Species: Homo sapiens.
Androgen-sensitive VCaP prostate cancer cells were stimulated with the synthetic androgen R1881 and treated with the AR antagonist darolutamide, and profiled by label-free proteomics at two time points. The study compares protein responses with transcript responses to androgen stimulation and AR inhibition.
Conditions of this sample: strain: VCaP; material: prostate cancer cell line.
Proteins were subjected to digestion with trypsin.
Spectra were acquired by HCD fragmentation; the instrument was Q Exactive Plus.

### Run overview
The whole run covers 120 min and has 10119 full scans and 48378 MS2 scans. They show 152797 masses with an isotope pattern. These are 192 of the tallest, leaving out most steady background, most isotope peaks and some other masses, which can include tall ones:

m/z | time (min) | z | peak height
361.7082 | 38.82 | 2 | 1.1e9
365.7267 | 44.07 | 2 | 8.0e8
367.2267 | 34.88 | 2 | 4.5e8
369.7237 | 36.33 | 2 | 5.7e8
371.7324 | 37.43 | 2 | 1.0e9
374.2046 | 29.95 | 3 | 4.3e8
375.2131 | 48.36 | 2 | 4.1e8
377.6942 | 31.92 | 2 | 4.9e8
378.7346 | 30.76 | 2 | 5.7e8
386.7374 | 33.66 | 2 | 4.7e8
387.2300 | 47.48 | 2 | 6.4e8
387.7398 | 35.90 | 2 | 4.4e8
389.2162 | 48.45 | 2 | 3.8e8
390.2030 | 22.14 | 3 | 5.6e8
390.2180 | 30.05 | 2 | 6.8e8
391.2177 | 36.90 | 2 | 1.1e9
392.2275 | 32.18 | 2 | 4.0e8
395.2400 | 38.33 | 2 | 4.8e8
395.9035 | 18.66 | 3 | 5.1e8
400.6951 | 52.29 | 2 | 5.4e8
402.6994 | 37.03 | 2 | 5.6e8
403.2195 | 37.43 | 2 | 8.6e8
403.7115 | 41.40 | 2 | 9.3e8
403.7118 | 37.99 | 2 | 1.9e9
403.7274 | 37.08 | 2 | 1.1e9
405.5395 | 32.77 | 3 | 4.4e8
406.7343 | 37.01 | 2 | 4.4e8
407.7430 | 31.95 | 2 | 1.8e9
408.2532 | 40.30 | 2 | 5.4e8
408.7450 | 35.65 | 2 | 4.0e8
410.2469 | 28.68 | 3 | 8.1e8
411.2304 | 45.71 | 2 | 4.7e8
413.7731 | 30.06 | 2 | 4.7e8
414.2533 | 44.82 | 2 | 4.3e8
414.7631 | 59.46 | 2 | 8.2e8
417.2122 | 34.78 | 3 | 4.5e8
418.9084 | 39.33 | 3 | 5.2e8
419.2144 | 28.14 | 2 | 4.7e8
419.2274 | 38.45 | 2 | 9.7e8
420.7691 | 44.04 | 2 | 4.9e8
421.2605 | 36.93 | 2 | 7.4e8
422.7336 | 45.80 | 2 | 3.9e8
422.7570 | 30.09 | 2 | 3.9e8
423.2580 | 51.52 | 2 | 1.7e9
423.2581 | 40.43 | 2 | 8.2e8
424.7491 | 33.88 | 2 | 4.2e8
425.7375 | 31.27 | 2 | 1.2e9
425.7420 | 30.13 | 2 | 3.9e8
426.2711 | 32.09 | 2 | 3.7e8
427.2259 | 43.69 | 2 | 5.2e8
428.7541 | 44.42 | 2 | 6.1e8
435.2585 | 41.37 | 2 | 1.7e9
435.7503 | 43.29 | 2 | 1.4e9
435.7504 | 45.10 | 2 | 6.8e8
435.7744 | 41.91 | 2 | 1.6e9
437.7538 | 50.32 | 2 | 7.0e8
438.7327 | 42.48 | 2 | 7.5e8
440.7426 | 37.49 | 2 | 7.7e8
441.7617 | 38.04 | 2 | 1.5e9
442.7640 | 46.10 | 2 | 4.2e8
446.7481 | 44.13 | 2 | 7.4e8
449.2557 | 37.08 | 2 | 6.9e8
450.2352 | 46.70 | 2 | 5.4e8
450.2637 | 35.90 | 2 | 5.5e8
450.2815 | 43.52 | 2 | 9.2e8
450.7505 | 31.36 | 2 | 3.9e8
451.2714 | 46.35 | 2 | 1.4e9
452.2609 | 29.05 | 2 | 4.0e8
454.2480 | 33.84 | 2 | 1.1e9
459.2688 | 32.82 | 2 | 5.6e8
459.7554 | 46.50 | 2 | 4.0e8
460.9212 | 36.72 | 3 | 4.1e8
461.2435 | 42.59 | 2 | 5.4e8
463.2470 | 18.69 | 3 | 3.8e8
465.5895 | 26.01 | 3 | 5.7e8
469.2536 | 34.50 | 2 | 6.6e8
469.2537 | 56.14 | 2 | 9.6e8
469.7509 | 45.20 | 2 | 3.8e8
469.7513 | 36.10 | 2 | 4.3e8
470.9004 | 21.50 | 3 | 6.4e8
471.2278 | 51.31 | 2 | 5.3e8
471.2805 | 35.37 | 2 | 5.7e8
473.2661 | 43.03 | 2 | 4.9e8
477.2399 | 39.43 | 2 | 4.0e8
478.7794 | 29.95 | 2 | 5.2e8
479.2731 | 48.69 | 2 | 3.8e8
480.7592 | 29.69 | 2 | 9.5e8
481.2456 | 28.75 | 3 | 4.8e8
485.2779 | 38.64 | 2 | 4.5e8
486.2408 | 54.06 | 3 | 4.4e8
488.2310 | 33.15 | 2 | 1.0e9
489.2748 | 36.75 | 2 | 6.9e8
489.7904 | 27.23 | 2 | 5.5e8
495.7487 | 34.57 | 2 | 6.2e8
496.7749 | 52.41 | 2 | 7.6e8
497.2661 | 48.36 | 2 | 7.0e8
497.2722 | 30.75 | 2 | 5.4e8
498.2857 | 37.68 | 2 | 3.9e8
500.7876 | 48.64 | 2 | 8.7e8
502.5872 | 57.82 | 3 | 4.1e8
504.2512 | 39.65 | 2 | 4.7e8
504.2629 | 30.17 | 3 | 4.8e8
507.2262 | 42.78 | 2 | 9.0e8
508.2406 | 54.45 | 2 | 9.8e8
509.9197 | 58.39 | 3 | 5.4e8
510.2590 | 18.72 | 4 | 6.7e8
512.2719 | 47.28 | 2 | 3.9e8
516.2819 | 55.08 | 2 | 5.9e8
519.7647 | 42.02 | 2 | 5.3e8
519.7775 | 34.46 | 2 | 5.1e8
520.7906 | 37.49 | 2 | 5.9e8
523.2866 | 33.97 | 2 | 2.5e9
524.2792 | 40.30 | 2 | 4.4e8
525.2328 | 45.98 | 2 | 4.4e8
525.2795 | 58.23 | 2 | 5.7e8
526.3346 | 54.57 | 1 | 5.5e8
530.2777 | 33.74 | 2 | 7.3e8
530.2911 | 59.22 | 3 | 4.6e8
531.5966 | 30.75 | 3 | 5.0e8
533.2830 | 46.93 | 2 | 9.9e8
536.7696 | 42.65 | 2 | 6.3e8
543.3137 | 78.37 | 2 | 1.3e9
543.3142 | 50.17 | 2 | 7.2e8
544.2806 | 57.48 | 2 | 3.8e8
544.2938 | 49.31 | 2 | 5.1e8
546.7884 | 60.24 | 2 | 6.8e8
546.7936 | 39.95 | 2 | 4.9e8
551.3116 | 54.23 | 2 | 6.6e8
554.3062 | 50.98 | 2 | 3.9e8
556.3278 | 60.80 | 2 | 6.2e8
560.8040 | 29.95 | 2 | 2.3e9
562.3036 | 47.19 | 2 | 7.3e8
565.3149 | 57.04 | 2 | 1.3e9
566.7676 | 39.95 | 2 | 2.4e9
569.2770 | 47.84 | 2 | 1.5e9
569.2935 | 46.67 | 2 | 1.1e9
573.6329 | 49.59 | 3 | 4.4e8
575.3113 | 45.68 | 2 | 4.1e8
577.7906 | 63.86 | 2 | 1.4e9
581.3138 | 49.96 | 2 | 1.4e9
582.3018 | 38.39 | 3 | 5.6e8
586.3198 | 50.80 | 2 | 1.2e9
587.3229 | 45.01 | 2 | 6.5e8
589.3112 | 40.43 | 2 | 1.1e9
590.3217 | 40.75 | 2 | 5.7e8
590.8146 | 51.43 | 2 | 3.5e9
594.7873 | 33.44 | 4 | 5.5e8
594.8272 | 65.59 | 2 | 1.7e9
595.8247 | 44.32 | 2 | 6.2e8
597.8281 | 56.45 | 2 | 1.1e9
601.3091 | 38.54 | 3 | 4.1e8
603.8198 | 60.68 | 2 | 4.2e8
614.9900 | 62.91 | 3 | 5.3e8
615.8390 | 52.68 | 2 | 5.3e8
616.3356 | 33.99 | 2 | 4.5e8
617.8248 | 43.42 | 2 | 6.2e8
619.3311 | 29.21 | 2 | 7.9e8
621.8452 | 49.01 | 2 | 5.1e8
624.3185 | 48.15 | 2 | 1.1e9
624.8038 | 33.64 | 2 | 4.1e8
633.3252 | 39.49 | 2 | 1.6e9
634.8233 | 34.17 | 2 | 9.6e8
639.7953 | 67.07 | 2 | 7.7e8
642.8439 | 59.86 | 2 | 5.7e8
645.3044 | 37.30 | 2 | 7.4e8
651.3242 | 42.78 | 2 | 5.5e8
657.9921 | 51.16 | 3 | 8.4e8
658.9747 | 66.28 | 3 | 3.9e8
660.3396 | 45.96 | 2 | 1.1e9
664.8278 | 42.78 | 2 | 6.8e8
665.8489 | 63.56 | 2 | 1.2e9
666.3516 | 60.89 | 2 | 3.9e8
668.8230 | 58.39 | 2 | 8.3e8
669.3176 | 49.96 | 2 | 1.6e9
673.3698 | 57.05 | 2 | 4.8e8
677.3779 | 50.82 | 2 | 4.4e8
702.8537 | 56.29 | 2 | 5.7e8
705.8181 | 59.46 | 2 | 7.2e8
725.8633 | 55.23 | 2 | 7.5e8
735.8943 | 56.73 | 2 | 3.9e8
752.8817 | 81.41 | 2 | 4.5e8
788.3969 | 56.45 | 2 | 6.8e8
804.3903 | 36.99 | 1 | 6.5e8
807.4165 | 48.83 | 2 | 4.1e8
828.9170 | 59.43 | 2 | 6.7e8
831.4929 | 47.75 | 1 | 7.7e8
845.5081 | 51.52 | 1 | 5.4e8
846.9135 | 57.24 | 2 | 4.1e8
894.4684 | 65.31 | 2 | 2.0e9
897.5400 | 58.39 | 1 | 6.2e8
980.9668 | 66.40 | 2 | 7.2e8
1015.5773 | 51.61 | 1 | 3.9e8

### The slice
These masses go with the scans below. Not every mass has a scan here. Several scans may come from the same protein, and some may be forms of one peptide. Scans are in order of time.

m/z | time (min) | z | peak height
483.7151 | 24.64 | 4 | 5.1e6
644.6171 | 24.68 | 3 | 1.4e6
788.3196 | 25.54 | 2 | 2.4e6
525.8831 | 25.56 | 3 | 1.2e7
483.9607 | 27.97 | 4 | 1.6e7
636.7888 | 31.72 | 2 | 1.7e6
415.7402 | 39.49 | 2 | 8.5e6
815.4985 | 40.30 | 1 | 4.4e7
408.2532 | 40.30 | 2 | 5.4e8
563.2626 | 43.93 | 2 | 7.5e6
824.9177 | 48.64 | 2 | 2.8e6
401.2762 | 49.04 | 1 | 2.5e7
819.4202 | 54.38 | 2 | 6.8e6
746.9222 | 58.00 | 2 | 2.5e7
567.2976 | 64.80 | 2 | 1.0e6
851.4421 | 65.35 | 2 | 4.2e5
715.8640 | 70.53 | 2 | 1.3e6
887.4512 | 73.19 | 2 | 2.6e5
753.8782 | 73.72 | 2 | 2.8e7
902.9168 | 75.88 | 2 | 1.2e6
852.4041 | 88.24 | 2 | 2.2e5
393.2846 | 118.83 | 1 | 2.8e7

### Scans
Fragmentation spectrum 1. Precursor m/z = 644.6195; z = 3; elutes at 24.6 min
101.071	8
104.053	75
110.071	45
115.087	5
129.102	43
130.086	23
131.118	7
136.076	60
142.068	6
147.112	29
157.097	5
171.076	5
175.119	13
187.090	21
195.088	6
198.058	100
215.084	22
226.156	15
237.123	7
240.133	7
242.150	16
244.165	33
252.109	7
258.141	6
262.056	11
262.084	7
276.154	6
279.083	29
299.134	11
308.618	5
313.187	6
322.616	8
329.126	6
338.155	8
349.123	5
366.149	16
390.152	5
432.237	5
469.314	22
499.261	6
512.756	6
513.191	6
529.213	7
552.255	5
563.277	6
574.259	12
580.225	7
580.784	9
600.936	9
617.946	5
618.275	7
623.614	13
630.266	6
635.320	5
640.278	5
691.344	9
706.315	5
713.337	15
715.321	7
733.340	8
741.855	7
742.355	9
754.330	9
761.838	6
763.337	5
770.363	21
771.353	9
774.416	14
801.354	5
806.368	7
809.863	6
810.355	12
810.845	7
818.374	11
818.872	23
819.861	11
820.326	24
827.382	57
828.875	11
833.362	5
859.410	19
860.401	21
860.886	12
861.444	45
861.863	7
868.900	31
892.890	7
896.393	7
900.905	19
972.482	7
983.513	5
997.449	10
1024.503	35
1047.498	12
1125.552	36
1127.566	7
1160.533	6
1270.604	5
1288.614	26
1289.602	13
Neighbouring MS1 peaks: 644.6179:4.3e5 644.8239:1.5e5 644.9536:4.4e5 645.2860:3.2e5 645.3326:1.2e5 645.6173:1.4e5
Leading candidate: MM(ox)NGGHYTYSENRVEK
Conf.: probable, 90%
Next best: M(ox)MNGGHYTYSENRVEK (outside chance, 5%)
From: Parkinson disease protein 7 (PARK7, Q99497)
Fragment assignments, assuming the first: immonium M (104.05); immonium H (110.07); y1-H2O (129.10); y1-NH3 (130.09); immonium Y (136.08); y1 (147.11); GH internal (195.09); b2-CH4SO (215.08); GGH internal (252.11); y2-H2O (258.14); M(ox)N internal (262.08); y2 (276.15); b2 (279.08); b6²⁺ (322.62); b3-CH4SO (329.13); NGGH internal (366.15); ENRV internal (499.26); y8²⁺ (512.76); y9²⁺ (563.28); b6-CH4SO (580.23); y15³⁺ (600.94); y11²⁺ (713.34); y12-NH3²⁺ (733.34); y12²⁺ (741.86); y12²⁺ iso1 (742.36); y13-NH3²⁺ (761.84); y13²⁺ (770.36); y6 (774.42); y14-H2O²⁺ (818.37); y14-NH3²⁺ (818.87); b14-NH3²⁺ (820.33); y14²⁺ (827.38); y7 (861.44); y15-CH4SO²⁺ (868.90); y15²⁺ (900.91); y8 (1024.50); y9 (1125.55); y10-H2O (1270.60); y10 (1288.61)

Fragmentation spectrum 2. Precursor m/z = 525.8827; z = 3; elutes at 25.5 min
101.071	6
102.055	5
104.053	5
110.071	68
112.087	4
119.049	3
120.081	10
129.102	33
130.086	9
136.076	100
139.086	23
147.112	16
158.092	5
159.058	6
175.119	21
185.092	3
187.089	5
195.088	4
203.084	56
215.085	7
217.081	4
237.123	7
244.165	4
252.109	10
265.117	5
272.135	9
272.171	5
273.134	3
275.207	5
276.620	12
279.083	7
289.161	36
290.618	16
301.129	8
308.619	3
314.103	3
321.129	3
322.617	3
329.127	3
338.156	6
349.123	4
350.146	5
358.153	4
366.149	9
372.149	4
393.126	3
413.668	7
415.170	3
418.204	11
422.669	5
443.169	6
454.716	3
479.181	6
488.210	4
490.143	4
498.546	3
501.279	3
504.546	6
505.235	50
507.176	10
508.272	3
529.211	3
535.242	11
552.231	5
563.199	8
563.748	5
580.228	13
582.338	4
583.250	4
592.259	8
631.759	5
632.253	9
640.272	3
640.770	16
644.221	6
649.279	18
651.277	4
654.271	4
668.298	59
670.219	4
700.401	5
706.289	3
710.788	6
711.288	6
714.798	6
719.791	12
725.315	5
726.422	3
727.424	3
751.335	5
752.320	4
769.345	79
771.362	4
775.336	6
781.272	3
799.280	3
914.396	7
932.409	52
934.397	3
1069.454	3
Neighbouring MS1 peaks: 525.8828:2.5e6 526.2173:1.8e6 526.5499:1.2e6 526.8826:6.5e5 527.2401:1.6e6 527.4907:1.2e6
Against scan 1, this peptide measures about 356.21 Da lighter. Shared peaks include that scan's b2 and b6²⁺. Shifted by that mass: scan 1's y6 to 418.20 (y3 here), y7 to 505.24 (y4 here), y8 to 668.30 (y5 here), y9 to 769.35 (y6 here), y10 to 932.41 (y7 here).
Leading candidate: M(ox)MNGGHYTYSENR
Conf.: probable, 90%
Next best: MM(ox)NGGHYTYSENR (outside chance, 5%)
From: Parkinson disease protein 7 (PARK7, Q99497)
Fragment assignments, assuming the first: immonium E (102.06); immonium M (104.05); immonium H (110.07); immonium R-NH3 (112.09); immonium Y (136.08); y1-NH3 (158.09); y1 (175.12); GH internal (195.09); b2-CH4SO (215.09); SE internal (217.08); YT-CO internal (237.12); GGH internal (252.11); YT internal (265.12); y2-NH3 (272.14); HY-CO internal (273.13); b2 (279.08); y2 (289.16); HY internal (301.13); b6-NH3²⁺ (314.10); b6²⁺ (322.62); b3-CH4SO (329.13); GHY internal (358.15); NGGH internal (366.15); b3 (393.13); GGHY internal (415.17); y3 (418.20); b5-CH4SO (443.17); y4-NH3 (488.21); b5-NH3 (490.14); parent-CH4SO³⁺ (504.55); y4 (505.24); y8²⁺ (535.24); y9²⁺ (563.75); b6-CH4SO (580.23); y10-H2O²⁺ (583.25); y10²⁺ (592.26); y11-H2O²⁺ (640.27); y11-NH3²⁺ (640.77); b6 (644.22); y11²⁺ (649.28); y5-NH3 (651.28); y5 (668.30); y12-NH3²⁺ (706.29); y12²⁺ (714.80); y6-H2O (751.34); y6-NH3 (752.32); y6 (769.35); y7-H2O (914.40); y7 (932.41)

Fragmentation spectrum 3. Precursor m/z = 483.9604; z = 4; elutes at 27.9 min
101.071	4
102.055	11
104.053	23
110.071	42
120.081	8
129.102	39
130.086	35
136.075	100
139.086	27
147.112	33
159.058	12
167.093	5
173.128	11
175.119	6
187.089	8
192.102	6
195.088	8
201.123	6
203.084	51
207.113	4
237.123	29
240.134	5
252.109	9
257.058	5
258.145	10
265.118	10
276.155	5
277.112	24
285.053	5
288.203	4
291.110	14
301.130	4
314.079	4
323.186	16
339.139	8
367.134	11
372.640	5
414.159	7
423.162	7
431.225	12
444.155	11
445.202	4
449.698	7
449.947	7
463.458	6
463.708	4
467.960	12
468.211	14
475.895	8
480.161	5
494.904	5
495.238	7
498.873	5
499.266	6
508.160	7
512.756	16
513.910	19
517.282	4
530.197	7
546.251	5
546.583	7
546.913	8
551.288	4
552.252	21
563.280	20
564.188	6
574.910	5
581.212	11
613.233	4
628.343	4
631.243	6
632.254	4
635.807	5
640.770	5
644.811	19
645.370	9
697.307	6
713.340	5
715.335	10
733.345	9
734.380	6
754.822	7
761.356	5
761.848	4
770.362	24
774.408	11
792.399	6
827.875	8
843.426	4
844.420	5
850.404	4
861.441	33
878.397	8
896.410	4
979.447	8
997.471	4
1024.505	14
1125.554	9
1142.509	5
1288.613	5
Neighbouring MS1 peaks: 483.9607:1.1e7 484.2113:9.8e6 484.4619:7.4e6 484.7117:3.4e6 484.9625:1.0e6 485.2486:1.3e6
Against scan 1, the neutral mass is about 0.98 Da heavier. Recurring here: scan 1's y7, y8, y8²⁺, y9, y9²⁺, y10, y11²⁺ and y13²⁺. Shifted by that mass, divided by the ion's charge: scan 1's y14²⁺ to 827.88.
Leading candidate: M(ox)MN(deam)GGHYTYSENRVEK
Conf.: favoured, 65%
Next best: MM(ox)N(deam)GGHYTYSENRVEK (outside chance, 30%)
From: Parkinson disease protein 7 (PARK7, Q99497)
Fragment assignments, assuming the first: immonium E (102.06); immonium M (104.05); immonium H (110.07); y1-H2O (129.10); y1-NH3 (130.09); immonium Y (136.08); y1 (147.11); GH-CO internal (167.09); GH internal (195.09); YT-CO internal (237.12); GGH internal (252.11); y2-H2O (258.15); YT internal (265.12); y2 (276.16); HY internal (301.13); y5²⁺ (323.19); N(deam)GGH internal (367.13); y7²⁺ (431.23); b5-CH4SO (444.16); parent-CH4SO⁴⁺ (467.96); parent-CH4SO⁴⁺ iso1 (468.21); y11³⁺ (475.90); y12³⁺ (494.90); y12³⁺ iso1 (495.24); y8²⁺ (512.76); y13³⁺ (513.91); y14³⁺ (552.25); y9²⁺ (563.28); b6-CH4SO (581.21); y5-NH3 (628.34); y10-H2O²⁺ (635.81); y10²⁺ (644.81); y5 (645.37); y11²⁺ (713.34); y12-NH3²⁺ (733.35); y13-H2O²⁺ (761.36); y13-NH3²⁺ (761.85); y13²⁺ (770.36); y6 (774.41); y14²⁺ (827.88); y7-H2O (843.43); y7-NH3 (844.42); y7 (861.44); y8 (1024.51); y9 (1125.55); y10 (1288.61)

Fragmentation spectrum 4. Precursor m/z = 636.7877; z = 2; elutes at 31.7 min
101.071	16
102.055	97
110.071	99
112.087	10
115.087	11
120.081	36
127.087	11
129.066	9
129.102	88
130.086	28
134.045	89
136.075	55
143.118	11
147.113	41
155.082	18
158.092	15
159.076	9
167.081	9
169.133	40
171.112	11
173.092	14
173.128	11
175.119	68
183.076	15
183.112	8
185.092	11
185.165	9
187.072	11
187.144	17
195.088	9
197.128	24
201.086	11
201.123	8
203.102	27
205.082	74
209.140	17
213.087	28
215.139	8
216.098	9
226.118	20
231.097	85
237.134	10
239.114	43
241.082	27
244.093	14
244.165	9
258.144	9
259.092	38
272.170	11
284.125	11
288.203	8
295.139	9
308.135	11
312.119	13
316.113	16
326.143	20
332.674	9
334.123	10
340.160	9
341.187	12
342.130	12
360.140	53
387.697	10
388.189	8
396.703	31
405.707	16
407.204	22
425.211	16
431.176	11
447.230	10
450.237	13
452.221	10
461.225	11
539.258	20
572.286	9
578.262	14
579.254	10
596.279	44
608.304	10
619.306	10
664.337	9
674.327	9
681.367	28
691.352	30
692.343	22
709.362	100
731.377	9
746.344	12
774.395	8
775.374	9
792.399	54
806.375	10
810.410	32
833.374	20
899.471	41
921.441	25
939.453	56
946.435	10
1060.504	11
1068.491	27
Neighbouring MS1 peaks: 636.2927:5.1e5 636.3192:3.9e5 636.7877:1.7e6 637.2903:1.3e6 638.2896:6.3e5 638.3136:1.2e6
Leading candidate: THSVNGITEEAD
Conf.: secure, 99%
From: Cold shock domain-containing protein E1 (CSDE1, O75534)
Fragment assignments: immonium E (102.06); immonium H (110.07); y1 (134.05); y2-H2O (187.07); y2 (205.08); b2 (239.11); b3-H2O (308.14); y3-H2O (316.11); b3 (326.14); y3 (334.12); TEE-H2O internal (342.13); TEE internal (360.14); b8-H2O²⁺ (396.70); b8²⁺ (405.71); b4-H2O (407.20); b4 (425.21); TEEA internal (431.18); b9-H2O²⁺ (461.23); b5 (539.26); b6-H2O (578.26); b6-NH3 (579.25); b6 (596.28); a7 (681.37); b7-H2O (691.35); b7-NH3 (692.34); b7 (709.36); b8-H2O (792.40); b8 (810.41); b9-H2O (921.44); b9 (939.45); b10 (1068.49)

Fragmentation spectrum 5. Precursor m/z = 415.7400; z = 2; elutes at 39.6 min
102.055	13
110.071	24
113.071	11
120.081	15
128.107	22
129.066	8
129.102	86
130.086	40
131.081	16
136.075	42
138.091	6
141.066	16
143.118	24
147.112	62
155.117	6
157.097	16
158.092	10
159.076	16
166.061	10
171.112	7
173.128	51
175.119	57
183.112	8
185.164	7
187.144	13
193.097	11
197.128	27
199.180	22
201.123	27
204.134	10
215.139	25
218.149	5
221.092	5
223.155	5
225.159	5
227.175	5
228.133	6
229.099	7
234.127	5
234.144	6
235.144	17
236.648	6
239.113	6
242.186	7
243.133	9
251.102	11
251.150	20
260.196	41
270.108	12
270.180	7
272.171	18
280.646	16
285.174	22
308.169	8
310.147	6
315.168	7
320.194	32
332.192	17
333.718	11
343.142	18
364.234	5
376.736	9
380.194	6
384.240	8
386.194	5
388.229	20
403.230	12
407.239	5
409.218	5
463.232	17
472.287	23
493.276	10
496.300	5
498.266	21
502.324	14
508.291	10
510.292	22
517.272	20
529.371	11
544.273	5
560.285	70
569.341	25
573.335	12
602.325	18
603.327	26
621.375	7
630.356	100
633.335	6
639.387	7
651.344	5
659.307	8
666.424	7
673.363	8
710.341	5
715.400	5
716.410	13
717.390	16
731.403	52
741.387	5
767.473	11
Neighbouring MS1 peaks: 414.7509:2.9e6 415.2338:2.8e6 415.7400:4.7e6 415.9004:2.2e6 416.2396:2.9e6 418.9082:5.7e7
Leading candidate: VTGGLLDR
Conf.: probable, 90%
From: Ankyrin-3 (ANK3, Q12955)
Fragment assignments: y1-NH3 (158.09); a2 (173.13); y1 (175.12); b2-H2O (183.11); b2 (201.12); b4 (315.17); y3 (403.23); y5 (573.34); y6 (630.36); y7 (731.40)

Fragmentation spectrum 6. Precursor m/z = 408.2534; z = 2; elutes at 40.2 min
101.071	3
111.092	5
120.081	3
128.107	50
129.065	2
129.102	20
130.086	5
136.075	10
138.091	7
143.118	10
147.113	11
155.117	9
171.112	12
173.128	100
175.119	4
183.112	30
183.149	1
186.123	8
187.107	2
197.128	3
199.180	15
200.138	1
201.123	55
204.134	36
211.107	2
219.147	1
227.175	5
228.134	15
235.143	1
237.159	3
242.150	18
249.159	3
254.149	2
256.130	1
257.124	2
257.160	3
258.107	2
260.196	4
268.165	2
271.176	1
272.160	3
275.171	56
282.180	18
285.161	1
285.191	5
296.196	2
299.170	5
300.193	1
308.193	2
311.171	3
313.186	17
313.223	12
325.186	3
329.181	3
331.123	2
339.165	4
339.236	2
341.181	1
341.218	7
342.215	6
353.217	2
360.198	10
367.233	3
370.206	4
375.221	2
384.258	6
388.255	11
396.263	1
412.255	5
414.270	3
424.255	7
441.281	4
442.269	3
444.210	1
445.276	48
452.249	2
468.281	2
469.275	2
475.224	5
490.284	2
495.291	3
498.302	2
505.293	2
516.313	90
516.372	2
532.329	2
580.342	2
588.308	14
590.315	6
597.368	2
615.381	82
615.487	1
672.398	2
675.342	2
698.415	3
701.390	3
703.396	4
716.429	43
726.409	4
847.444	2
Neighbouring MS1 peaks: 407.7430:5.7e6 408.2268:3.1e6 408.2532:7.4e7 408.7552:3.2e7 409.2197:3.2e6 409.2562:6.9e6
Leading candidate: VTVAGLAGK
Conf.: secure, 99%
From: Parkinson disease protein 7 (PARK7, Q99497)
Fragment assignments: AG-CO internal (101.07); AG internal (129.07); y1-H2O (129.10); y1-NH3 (130.09); VA-CO internal (143.12); y1 (147.11); VA internal (171.11); a2 (173.13); b2-H2O (183.11); y2-H2O (186.12); y2-NH3 (187.11); b2 (201.12); y2 (204.13); VAG internal (228.13); AGL internal (242.15); TVA-H2O internal (254.15); y3-H2O (257.16); TVA internal (272.16); y3 (275.17); b3-H2O (282.18); GLAG internal (299.17); b3 (300.19); y7²⁺ (308.19); AGLA internal (313.19); TVAG internal (329.18); VAGL internal (341.22); b4-H2O (353.22); y4 (388.26); y5 (445.28); y6 (516.31); y7 (615.38); y8-H2O (698.42); y8 (716.43)

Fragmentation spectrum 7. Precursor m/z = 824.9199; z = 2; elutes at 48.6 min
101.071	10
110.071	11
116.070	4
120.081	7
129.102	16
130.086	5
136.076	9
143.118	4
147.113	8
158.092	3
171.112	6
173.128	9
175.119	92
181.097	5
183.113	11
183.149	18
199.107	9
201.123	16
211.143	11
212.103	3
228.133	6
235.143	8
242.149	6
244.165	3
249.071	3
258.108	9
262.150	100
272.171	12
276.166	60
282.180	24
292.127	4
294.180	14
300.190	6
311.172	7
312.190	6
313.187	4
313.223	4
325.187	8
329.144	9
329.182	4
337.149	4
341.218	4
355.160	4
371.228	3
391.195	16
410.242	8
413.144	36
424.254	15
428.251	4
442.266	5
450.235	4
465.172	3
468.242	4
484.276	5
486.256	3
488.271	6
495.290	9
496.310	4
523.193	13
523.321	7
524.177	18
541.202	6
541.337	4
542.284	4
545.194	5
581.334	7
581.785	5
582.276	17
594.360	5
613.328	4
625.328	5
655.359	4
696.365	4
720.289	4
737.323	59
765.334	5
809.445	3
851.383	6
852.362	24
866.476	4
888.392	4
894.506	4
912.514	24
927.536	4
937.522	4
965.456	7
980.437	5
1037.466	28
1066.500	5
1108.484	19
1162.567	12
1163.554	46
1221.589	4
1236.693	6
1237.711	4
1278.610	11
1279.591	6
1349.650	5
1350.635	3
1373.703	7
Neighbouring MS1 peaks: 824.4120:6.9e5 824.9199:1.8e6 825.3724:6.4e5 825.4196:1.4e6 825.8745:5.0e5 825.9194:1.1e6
Relative to scan 6, this peptide measures about 833.33 Da heavier. Recurring here: that scan's b2 and b3. Moved by the same mass: that scan's y1 to 980.44 (y8 here), y2 to 1037.47 (y9 here), y4 to 1221.59 (y11 here), y5 to 1278.61 (y12 here), y6 to 1349.65 (y13 here).
Leading candidate: VTVAGLAGKDPVQC(triox)SR
Conf.: probable, 90%
From: Parkinson disease protein 7 (PARK7, Q99497)
Fragment assignments: immonium Q (101.07); VA-CO internal (143.12); y1-NH3 (158.09); VA internal (171.11); a2 (173.13); y1 (175.12); b2-H2O (183.11); b2 (201.12); VQ internal (228.13); AGL internal (242.15); y2 (262.15); b3-H2O (282.18); b3 (300.19); AGLA internal (313.19); PVQ internal (325.19); TVAG internal (329.18); VAGL internal (341.22); b4 (371.23); b5-H2O (410.24); y3 (413.14); b5 (428.25); y4-H2O (523.19); b6-H2O (523.32); y4-NH3 (524.18); y4 (541.20); b6 (541.34); b7-H2O (594.36); y6 (737.32); b10-H2O (894.51); b10 (912.51); y8 (980.44); y9 (1037.47); y11 (1221.59); b13 (1236.69); y12 (1278.61); y13 (1349.65)

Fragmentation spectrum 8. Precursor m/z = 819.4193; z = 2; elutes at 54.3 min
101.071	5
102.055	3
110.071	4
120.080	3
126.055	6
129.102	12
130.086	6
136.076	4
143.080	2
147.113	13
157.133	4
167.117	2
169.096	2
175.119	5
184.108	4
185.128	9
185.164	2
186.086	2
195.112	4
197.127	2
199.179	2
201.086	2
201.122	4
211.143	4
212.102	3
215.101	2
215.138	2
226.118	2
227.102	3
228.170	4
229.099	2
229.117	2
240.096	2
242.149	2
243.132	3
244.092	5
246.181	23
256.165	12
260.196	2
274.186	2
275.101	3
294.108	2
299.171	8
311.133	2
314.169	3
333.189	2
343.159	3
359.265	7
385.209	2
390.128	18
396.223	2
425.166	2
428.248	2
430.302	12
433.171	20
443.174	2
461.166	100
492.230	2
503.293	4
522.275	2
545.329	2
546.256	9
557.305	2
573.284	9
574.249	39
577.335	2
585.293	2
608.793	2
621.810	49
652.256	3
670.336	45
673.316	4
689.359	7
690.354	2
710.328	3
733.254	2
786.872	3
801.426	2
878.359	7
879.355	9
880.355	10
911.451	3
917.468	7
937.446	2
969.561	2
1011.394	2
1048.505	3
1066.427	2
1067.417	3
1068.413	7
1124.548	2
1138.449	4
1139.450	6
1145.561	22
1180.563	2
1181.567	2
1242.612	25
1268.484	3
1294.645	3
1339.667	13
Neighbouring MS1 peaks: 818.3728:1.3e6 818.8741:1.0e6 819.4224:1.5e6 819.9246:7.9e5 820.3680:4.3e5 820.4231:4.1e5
Leading candidate: LANPPPMVEGEGLASR
Conf.: secure, 99%
From: Ankyrin-3 (ANK3, Q12955)
Fragment assignments: immonium E (102.06); a2 (157.13); b2-H2O (167.12); y1 (175.12); b2 (185.13); GLA internal (242.15); GEG internal (244.09); b3 (299.17); y3 (333.19); b4 (396.22); y5 (503.29); PPPMV internal (522.28); y11²⁺ (573.28); y12²⁺ (621.81); y13²⁺ (670.34); y7 (689.36); y9 (917.47); y10 (1048.51); y11 (1145.56); y12 (1242.61); y13 (1339.67)

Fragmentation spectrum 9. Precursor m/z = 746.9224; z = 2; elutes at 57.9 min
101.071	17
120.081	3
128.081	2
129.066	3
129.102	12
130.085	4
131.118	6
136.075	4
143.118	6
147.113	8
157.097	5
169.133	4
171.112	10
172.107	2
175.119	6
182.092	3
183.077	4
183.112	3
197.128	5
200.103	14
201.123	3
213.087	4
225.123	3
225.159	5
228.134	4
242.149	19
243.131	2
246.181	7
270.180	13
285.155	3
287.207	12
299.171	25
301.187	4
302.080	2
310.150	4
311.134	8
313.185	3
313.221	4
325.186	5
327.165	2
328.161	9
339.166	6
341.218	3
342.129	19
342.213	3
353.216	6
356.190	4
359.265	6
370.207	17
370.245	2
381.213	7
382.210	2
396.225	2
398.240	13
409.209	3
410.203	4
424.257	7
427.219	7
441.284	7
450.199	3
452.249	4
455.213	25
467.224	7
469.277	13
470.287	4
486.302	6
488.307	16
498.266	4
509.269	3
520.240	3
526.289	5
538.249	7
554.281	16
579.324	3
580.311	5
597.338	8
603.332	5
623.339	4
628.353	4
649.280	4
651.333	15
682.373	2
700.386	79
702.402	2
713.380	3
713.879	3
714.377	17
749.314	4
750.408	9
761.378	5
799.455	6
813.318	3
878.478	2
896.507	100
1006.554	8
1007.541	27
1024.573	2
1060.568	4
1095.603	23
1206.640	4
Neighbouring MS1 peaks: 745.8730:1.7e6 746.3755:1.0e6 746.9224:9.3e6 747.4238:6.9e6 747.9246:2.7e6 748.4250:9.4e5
Leading candidate: VGLQAQPVPDEIVK
Conf.: secure, 99%
From: Ankyrin-3 (ANK3, Q12955)
Fragment assignments: immonium Q (101.07); a2 (129.10); y1-NH3 (130.09); GL-CO internal (143.12); y1 (147.11); b2 (157.10); PV-CO internal (169.13); GL internal (171.11); QA-CO internal (172.11); PV internal (197.13); QA internal (200.10); PD internal (213.09); EI-H2O internal (225.12); LQ internal (242.15); EI internal (243.13); y2 (246.18); b3 (270.18); GLQ internal (299.17); LQA internal (313.19); QPV internal (325.19); QAQ internal (328.16); PDE internal (342.13); y3 (359.27); GLQA internal (370.21); a4 (370.25); b4-NH3 (381.21); AQPV internal (396.23); b4 (398.24); PVPD internal (409.21); a5 (441.28); b5-NH3 (452.25); PDEI internal (455.21); b5 (469.28); y4 (488.31); PVPDE internal (538.25); PDEIV internal (554.28); b6-H2O (579.32); b6-NH3 (580.31); b6 (597.34); y5 (603.33); PVPDEI internal (651.33); y6-H2O (682.37); y6 (700.39); y7 (799.46); y8 (896.51); y9-H2O (1006.55); y9-NH3 (1007.54); y9 (1024.57); y10 (1095.60); y11-NH3 (1206.64)

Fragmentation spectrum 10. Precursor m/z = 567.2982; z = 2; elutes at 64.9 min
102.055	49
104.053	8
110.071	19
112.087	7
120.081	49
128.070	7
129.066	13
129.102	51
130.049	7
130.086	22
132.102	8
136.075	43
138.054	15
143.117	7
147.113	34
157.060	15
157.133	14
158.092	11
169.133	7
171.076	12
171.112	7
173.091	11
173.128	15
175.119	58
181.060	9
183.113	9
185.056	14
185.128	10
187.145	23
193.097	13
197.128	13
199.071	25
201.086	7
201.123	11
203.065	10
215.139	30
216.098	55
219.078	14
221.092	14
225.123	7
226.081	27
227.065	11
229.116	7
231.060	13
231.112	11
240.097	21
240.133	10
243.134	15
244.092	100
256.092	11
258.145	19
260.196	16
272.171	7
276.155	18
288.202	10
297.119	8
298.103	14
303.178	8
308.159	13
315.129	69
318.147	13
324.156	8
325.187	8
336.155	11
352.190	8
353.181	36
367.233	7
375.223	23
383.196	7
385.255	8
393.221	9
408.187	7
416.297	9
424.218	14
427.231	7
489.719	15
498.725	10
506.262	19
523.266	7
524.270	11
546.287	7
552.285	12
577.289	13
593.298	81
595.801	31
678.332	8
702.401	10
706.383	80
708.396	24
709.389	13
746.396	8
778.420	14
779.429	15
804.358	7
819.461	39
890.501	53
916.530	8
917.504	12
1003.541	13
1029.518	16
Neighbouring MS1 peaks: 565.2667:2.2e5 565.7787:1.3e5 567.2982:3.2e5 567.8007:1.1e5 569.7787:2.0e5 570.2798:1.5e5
Leading candidate: NEALLSMVEK
Conf.: secure, 99%
From: Caspase recruitment domain-containing protein 8 (CARD8, Q9Y2G2)
Fragment assignments: immonium E (102.06); immonium M (104.05); y1-H2O (129.10); y1-NH3 (130.09); y1 (147.11); a2 (216.10); b2-H2O (226.08); b2-NH3 (227.07); b2 (244.09); y2-H2O (258.15); y2 (276.16); b3-H2O (297.12); b3-NH3 (298.10); b3 (315.13); SMV internal (318.15); y3 (375.22); y4 (506.26); b5-NH3 (524.27); y5 (593.30); y6 (706.38); y7 (819.46); y8 (890.50)

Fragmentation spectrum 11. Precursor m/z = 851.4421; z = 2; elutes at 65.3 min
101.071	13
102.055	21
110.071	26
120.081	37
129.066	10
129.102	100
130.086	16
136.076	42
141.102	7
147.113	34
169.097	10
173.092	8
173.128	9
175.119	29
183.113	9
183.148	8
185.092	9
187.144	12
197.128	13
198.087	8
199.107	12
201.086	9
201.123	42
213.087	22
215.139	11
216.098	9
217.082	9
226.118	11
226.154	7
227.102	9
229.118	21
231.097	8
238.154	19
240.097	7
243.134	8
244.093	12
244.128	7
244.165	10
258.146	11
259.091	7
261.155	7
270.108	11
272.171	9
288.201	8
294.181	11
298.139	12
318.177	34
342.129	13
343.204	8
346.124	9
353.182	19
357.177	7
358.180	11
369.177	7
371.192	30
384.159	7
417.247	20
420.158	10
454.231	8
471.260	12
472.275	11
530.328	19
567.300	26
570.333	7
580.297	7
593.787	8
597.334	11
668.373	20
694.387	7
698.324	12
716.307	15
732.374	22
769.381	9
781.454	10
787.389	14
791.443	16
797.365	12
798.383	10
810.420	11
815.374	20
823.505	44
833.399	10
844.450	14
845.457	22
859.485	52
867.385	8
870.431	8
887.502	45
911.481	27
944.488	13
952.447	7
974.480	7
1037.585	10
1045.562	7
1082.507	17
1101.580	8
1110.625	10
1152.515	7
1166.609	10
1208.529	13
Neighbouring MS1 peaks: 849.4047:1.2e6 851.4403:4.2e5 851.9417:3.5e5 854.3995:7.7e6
Leading candidate: (fo)-VKDTEDVPM(ox)ILVGNK
Conf.: probable, 90%
From: Ras-related protein Rap-1A (RAP1A, P62834)
Fragment assignments: immonium E (102.06); y1-H2O (129.10); y1-NH3 (130.09); y1 (147.11); b2-H2O (238.15); y2-NH3 (244.13); y2 (261.16); y3 (318.18); DTE internal (346.12); b3-H2O (353.18); PM(ox)I internal (358.18); b3 (371.19); y4 (417.25); b4-H2O (454.23); PM(ox)IL internal (471.26); y5 (530.33); PM(ox)ILV internal (570.33); b6 (716.31); b14-H2O²⁺ (769.38); b7-H2O (797.37); b7 (815.37); y8-CH4SO (823.51); y8 (887.50)

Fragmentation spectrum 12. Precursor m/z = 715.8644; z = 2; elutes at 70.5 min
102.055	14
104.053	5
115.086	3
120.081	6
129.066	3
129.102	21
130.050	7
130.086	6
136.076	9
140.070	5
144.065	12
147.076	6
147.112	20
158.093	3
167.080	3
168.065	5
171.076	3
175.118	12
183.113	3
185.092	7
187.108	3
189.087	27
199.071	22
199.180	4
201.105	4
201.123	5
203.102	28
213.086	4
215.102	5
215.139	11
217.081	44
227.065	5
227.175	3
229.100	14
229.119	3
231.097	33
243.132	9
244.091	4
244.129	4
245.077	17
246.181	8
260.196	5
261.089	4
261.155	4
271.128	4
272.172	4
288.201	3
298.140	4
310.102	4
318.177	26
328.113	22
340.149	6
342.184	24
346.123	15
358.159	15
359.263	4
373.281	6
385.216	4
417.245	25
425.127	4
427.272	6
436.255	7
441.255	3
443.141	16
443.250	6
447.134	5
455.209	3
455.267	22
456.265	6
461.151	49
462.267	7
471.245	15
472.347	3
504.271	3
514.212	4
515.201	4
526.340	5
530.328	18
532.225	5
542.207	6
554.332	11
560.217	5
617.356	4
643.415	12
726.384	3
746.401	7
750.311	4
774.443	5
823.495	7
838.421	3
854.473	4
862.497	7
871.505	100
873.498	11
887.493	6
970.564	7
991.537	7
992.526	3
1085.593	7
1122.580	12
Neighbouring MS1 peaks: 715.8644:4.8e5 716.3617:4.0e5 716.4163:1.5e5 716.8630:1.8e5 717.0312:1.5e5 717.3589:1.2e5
Relative to scan 11, this peptide measures about 271.16 Da lighter. Shared peaks include scan 11's y1, y2, y3, y4 and y5.
Leading candidate: DTEDVPMILVGNK
Conf.: secure, 99%
From: Ras-related protein Rap-1A (RAP1A, P62834)
Fragment assignments: immonium E (102.06); immonium M (104.05); y1-H2O (129.10); y1-NH3 (130.09); y1 (147.11); DV-CO internal (187.11); a2 (189.09); b2-H2O (199.07); IL-CO internal (199.18); PM-CO internal (201.11); TE-CO internal (203.10); TE-H2O internal (213.09); DV internal (215.10); b2 (217.08); ED-H2O internal (227.07); IL internal (227.18); PM internal (229.10); TE internal (231.10); y2-NH3 (244.13); ED internal (245.08); y2 (261.16); y3 (318.18); b3-H2O (328.11); PMI internal (342.18); b3 (346.12); y4 (417.25); y8²⁺ (436.26); VPMI internal (441.26); b4-H2O (443.14); PMIL internal (455.27); b4 (461.15); y5 (530.33); a5 (532.23); b5-H2O (542.21); PMILV internal (554.33); b5 (560.22); y6 (643.42); y8-NH3 (854.47); y8 (871.51); y9 (970.56); y10 (1085.59)

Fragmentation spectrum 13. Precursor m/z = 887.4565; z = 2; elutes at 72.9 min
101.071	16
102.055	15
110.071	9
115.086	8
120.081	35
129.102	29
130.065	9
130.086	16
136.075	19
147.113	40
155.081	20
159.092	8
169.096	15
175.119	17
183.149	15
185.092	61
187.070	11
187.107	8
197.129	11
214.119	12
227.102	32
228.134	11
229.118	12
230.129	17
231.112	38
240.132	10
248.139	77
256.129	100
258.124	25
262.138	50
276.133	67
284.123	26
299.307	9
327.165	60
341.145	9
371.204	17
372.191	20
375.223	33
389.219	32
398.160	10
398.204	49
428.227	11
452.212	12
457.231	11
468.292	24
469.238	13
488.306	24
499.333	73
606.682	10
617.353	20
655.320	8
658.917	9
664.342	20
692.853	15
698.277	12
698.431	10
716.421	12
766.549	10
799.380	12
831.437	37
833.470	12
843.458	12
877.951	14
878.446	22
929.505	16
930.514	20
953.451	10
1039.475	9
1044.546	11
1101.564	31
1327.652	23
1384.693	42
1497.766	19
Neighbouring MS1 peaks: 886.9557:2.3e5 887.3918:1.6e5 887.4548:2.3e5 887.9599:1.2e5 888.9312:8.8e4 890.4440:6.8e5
Leading candidate: QFLGPEGNVDVELIDK at M+1
Conf.: secure, 99%
From: Caspase recruitment domain-containing protein 8 (CARD8, Q9Y2G2)
Fragment assignments: a1 (101.07); immonium E (102.06); immonium F (120.08); y1-H2O (129.10); y1-NH3 (130.09); y1 (147.11); GP internal (155.08); EG internal (187.07); NV internal (214.12); PE internal (227.10); VE internal (229.12); a2 (248.14); b2-H2O (258.12); y2 (262.14); b2 (276.13); GPE internal (284.12); GPEG internal (341.15); b3-H2O (371.20); b3-NH3 (372.19); y3 (375.22); b3 (389.22); b4-H2O (428.23); DVEL internal (457.23); y4 (488.31); y5 (617.35); b6-NH3 (655.32); y12²⁺ (664.34); y13²⁺ (692.85); y6 (716.42); y7 (831.44); parent-H2O²⁺ (877.95); parent-NH3²⁺ (878.45); y8 (930.51); b10-H2O (1039.48); y9 (1044.55); y10 (1101.56); y12 (1327.65); y13 (1384.69); y14 (1497.77)

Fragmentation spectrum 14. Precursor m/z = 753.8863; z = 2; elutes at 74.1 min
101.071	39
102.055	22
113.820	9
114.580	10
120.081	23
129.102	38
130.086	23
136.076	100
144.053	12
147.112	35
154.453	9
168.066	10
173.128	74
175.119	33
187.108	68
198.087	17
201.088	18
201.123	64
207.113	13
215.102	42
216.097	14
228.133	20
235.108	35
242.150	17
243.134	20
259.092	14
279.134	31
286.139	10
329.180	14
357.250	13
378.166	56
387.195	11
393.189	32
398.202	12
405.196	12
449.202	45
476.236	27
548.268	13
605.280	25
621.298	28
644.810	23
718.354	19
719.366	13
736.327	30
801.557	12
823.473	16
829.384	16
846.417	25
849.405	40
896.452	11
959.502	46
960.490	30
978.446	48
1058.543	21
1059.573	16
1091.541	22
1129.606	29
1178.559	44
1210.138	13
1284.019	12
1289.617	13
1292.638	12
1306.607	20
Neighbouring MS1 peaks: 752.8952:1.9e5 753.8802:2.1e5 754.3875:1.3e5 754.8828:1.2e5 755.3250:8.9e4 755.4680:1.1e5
Leading candidate: DVYAVLQLEAEEK
Conf.: secure, 99%
From: Probable ATP-dependent RNA helicase DDX27 (DDX27, Q96GQ7)
Fragment assignments: immonium Q (101.07); immonium E (102.06); y1-H2O (129.10); y1-NH3 (130.09); immonium Y (136.08); y1 (147.11); a2 (187.11); b2 (215.10); b3 (378.17); y3 (405.20); b4 (449.20); y4 (476.24); b5 (548.27); y5 (605.28); y6 (718.35); y7-NH3 (829.38); y7 (846.42); y8 (959.50); y10 (1129.61)
Probable second peptide in the scan: TVQSLEIDLDSMR (2+), giving y1 (175.12); b2 (201.12); b3 (329.18); y3 (393.19); y5 (621.30); y6 (736.33); y9 (1091.54)

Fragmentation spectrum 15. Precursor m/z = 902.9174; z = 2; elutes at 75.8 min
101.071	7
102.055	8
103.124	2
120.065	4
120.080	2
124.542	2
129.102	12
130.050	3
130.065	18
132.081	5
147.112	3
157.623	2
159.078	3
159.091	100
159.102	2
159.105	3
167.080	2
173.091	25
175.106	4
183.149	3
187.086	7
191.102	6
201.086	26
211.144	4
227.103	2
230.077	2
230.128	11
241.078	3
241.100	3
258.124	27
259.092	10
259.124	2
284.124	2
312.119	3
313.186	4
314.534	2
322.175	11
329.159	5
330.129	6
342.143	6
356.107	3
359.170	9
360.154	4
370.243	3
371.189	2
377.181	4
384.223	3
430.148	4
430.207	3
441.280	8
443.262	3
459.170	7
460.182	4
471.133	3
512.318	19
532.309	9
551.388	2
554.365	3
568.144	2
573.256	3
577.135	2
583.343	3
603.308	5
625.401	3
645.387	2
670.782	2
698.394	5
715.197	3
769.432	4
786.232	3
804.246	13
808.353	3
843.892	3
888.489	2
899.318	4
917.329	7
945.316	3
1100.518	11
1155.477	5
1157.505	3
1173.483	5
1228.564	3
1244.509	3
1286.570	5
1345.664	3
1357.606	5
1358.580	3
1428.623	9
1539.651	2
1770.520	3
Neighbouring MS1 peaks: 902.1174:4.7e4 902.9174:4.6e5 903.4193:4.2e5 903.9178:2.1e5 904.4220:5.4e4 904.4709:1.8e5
Leading candidate: AEEEDDDIKQLAAWAT
Conf.: secure, 99%
From: Charged multivesicular body protein 4c (CHMP4C, Q96CF2)
Fragment assignments: immonium Q (101.07); y1-H2O (102.06); y1 (120.07); immonium W (159.09); a2 (173.09); y2 (191.10); b2 (201.09); AW-CO internal (230.13); EE-H2O internal (241.08); AW internal (258.12); EE internal (259.09); b3-H2O (312.12); QLA internal (313.19); AAW internal (329.16); b3 (330.13); y3-H2O (359.17); IKQ internal (370.24); y3 (377.18); QLAA internal (384.22); y4-H2O (430.21); KQLA internal (441.28); b4 (459.17); b7-H2O (786.23); b7 (804.25); y8 (888.49); b8-H2O (899.32); b8 (917.33); b10-H2O (1155.48); b10 (1173.48); b11 (1286.57); b12 (1357.61)

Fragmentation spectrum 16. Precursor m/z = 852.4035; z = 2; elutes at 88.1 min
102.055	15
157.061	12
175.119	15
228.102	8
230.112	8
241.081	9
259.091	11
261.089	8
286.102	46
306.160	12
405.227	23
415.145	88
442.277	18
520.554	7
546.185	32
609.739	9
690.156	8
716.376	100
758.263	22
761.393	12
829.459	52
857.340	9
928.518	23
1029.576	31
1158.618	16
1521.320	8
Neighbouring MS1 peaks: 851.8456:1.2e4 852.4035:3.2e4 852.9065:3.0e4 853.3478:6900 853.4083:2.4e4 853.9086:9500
Leading candidate: (fo)-GAEEMETVIPVDVMR
Conf.: probable, 90%
From: Parkinson disease protein 7 (PARK7, Q99497)
Fragment assignments: immonium E (102.06); b2 (157.06); y1 (175.12); EE-H2O internal (241.08); EE internal (259.09); EM internal (261.09); b3 (286.10); y2 (306.16); y3 (405.23); b4 (415.15); b5 (546.19); y6 (716.38); b7-H2O (758.26); y7 (829.46); b8-H2O (857.34); y9 (1029.58); y10 (1158.62)

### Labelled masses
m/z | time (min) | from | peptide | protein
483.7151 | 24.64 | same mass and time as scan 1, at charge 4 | MM(ox)NGGHYTYSENRVEK (site uncertain) | PARK7
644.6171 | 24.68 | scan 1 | MM(ox)NGGHYTYSENRVEK (site uncertain) | PARK7
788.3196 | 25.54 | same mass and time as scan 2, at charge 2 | M(ox)MNGGHYTYSENR (site uncertain) | PARK7
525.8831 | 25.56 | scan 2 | M(ox)MNGGHYTYSENR (site uncertain) | PARK7
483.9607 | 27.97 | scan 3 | M(ox)MN(deam)GGHYTYSENRVEK (site uncertain) | PARK7
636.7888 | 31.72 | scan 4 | THSVNGITEEAD | CSDE1
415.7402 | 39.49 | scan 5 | VTGGLLDR | ANK3
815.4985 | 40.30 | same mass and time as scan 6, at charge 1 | VTVAGLAGK | PARK7
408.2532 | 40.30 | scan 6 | VTVAGLAGK | PARK7
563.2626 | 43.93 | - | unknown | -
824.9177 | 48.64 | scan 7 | VTVAGLAGKDPVQC(triox)SR | PARK7
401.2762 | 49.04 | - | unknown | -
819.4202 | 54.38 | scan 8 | LANPPPMVEGEGLASR | ANK3
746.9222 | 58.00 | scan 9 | VGLQAQPVPDEIVK | ANK3
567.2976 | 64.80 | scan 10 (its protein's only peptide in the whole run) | NEALLSMVEK | CARD8 (rests on one peptide)
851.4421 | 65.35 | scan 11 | (fo)-VKDTEDVPM(ox)ILVGNK | RAP1A
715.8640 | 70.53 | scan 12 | DTEDVPMILVGNK | RAP1A
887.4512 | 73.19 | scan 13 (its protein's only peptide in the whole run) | QFLGPEGNVDVELIDK at M+1 | CARD8 (rests on one peptide)
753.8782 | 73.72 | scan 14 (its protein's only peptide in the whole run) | DVYAVLQLEAEEK | DDX27 (rests on one peptide)
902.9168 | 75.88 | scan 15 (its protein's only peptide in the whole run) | AEEEDDDIKQLAAWAT | CHMP4C (rests on one peptide)
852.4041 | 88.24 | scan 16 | (fo)-GAEEMETVIPVDVMR | PARK7
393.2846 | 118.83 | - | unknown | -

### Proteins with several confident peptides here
- Scans 1, 2, 3, 6, 7 and 16: 5 peptides of Parkinson disease protein 7 (PARK7, Q99497). These scans cover residues 13-27, 33-48 and 133-148 of its 189 residues.
- Scans 5, 8 and 9: 3 peptides of Ankyrin-3 (ANK3, Q12955). These scans cover residues 1030-1045, 1177-1190 and 4218-4225 of its 4377 residues.
- Scans 10 and 13: 2 peptides of Caspase recruitment domain-containing protein 8 (CARD8, Q9Y2G2). These scans cover residues 160-175 and 499-508 of its 537 residues.
- Scans 11 and 12: 2 peptides of Ras-related protein Rap-1A (RAP1A, P62834). These scans cover residues 103-117 of its 184 residues.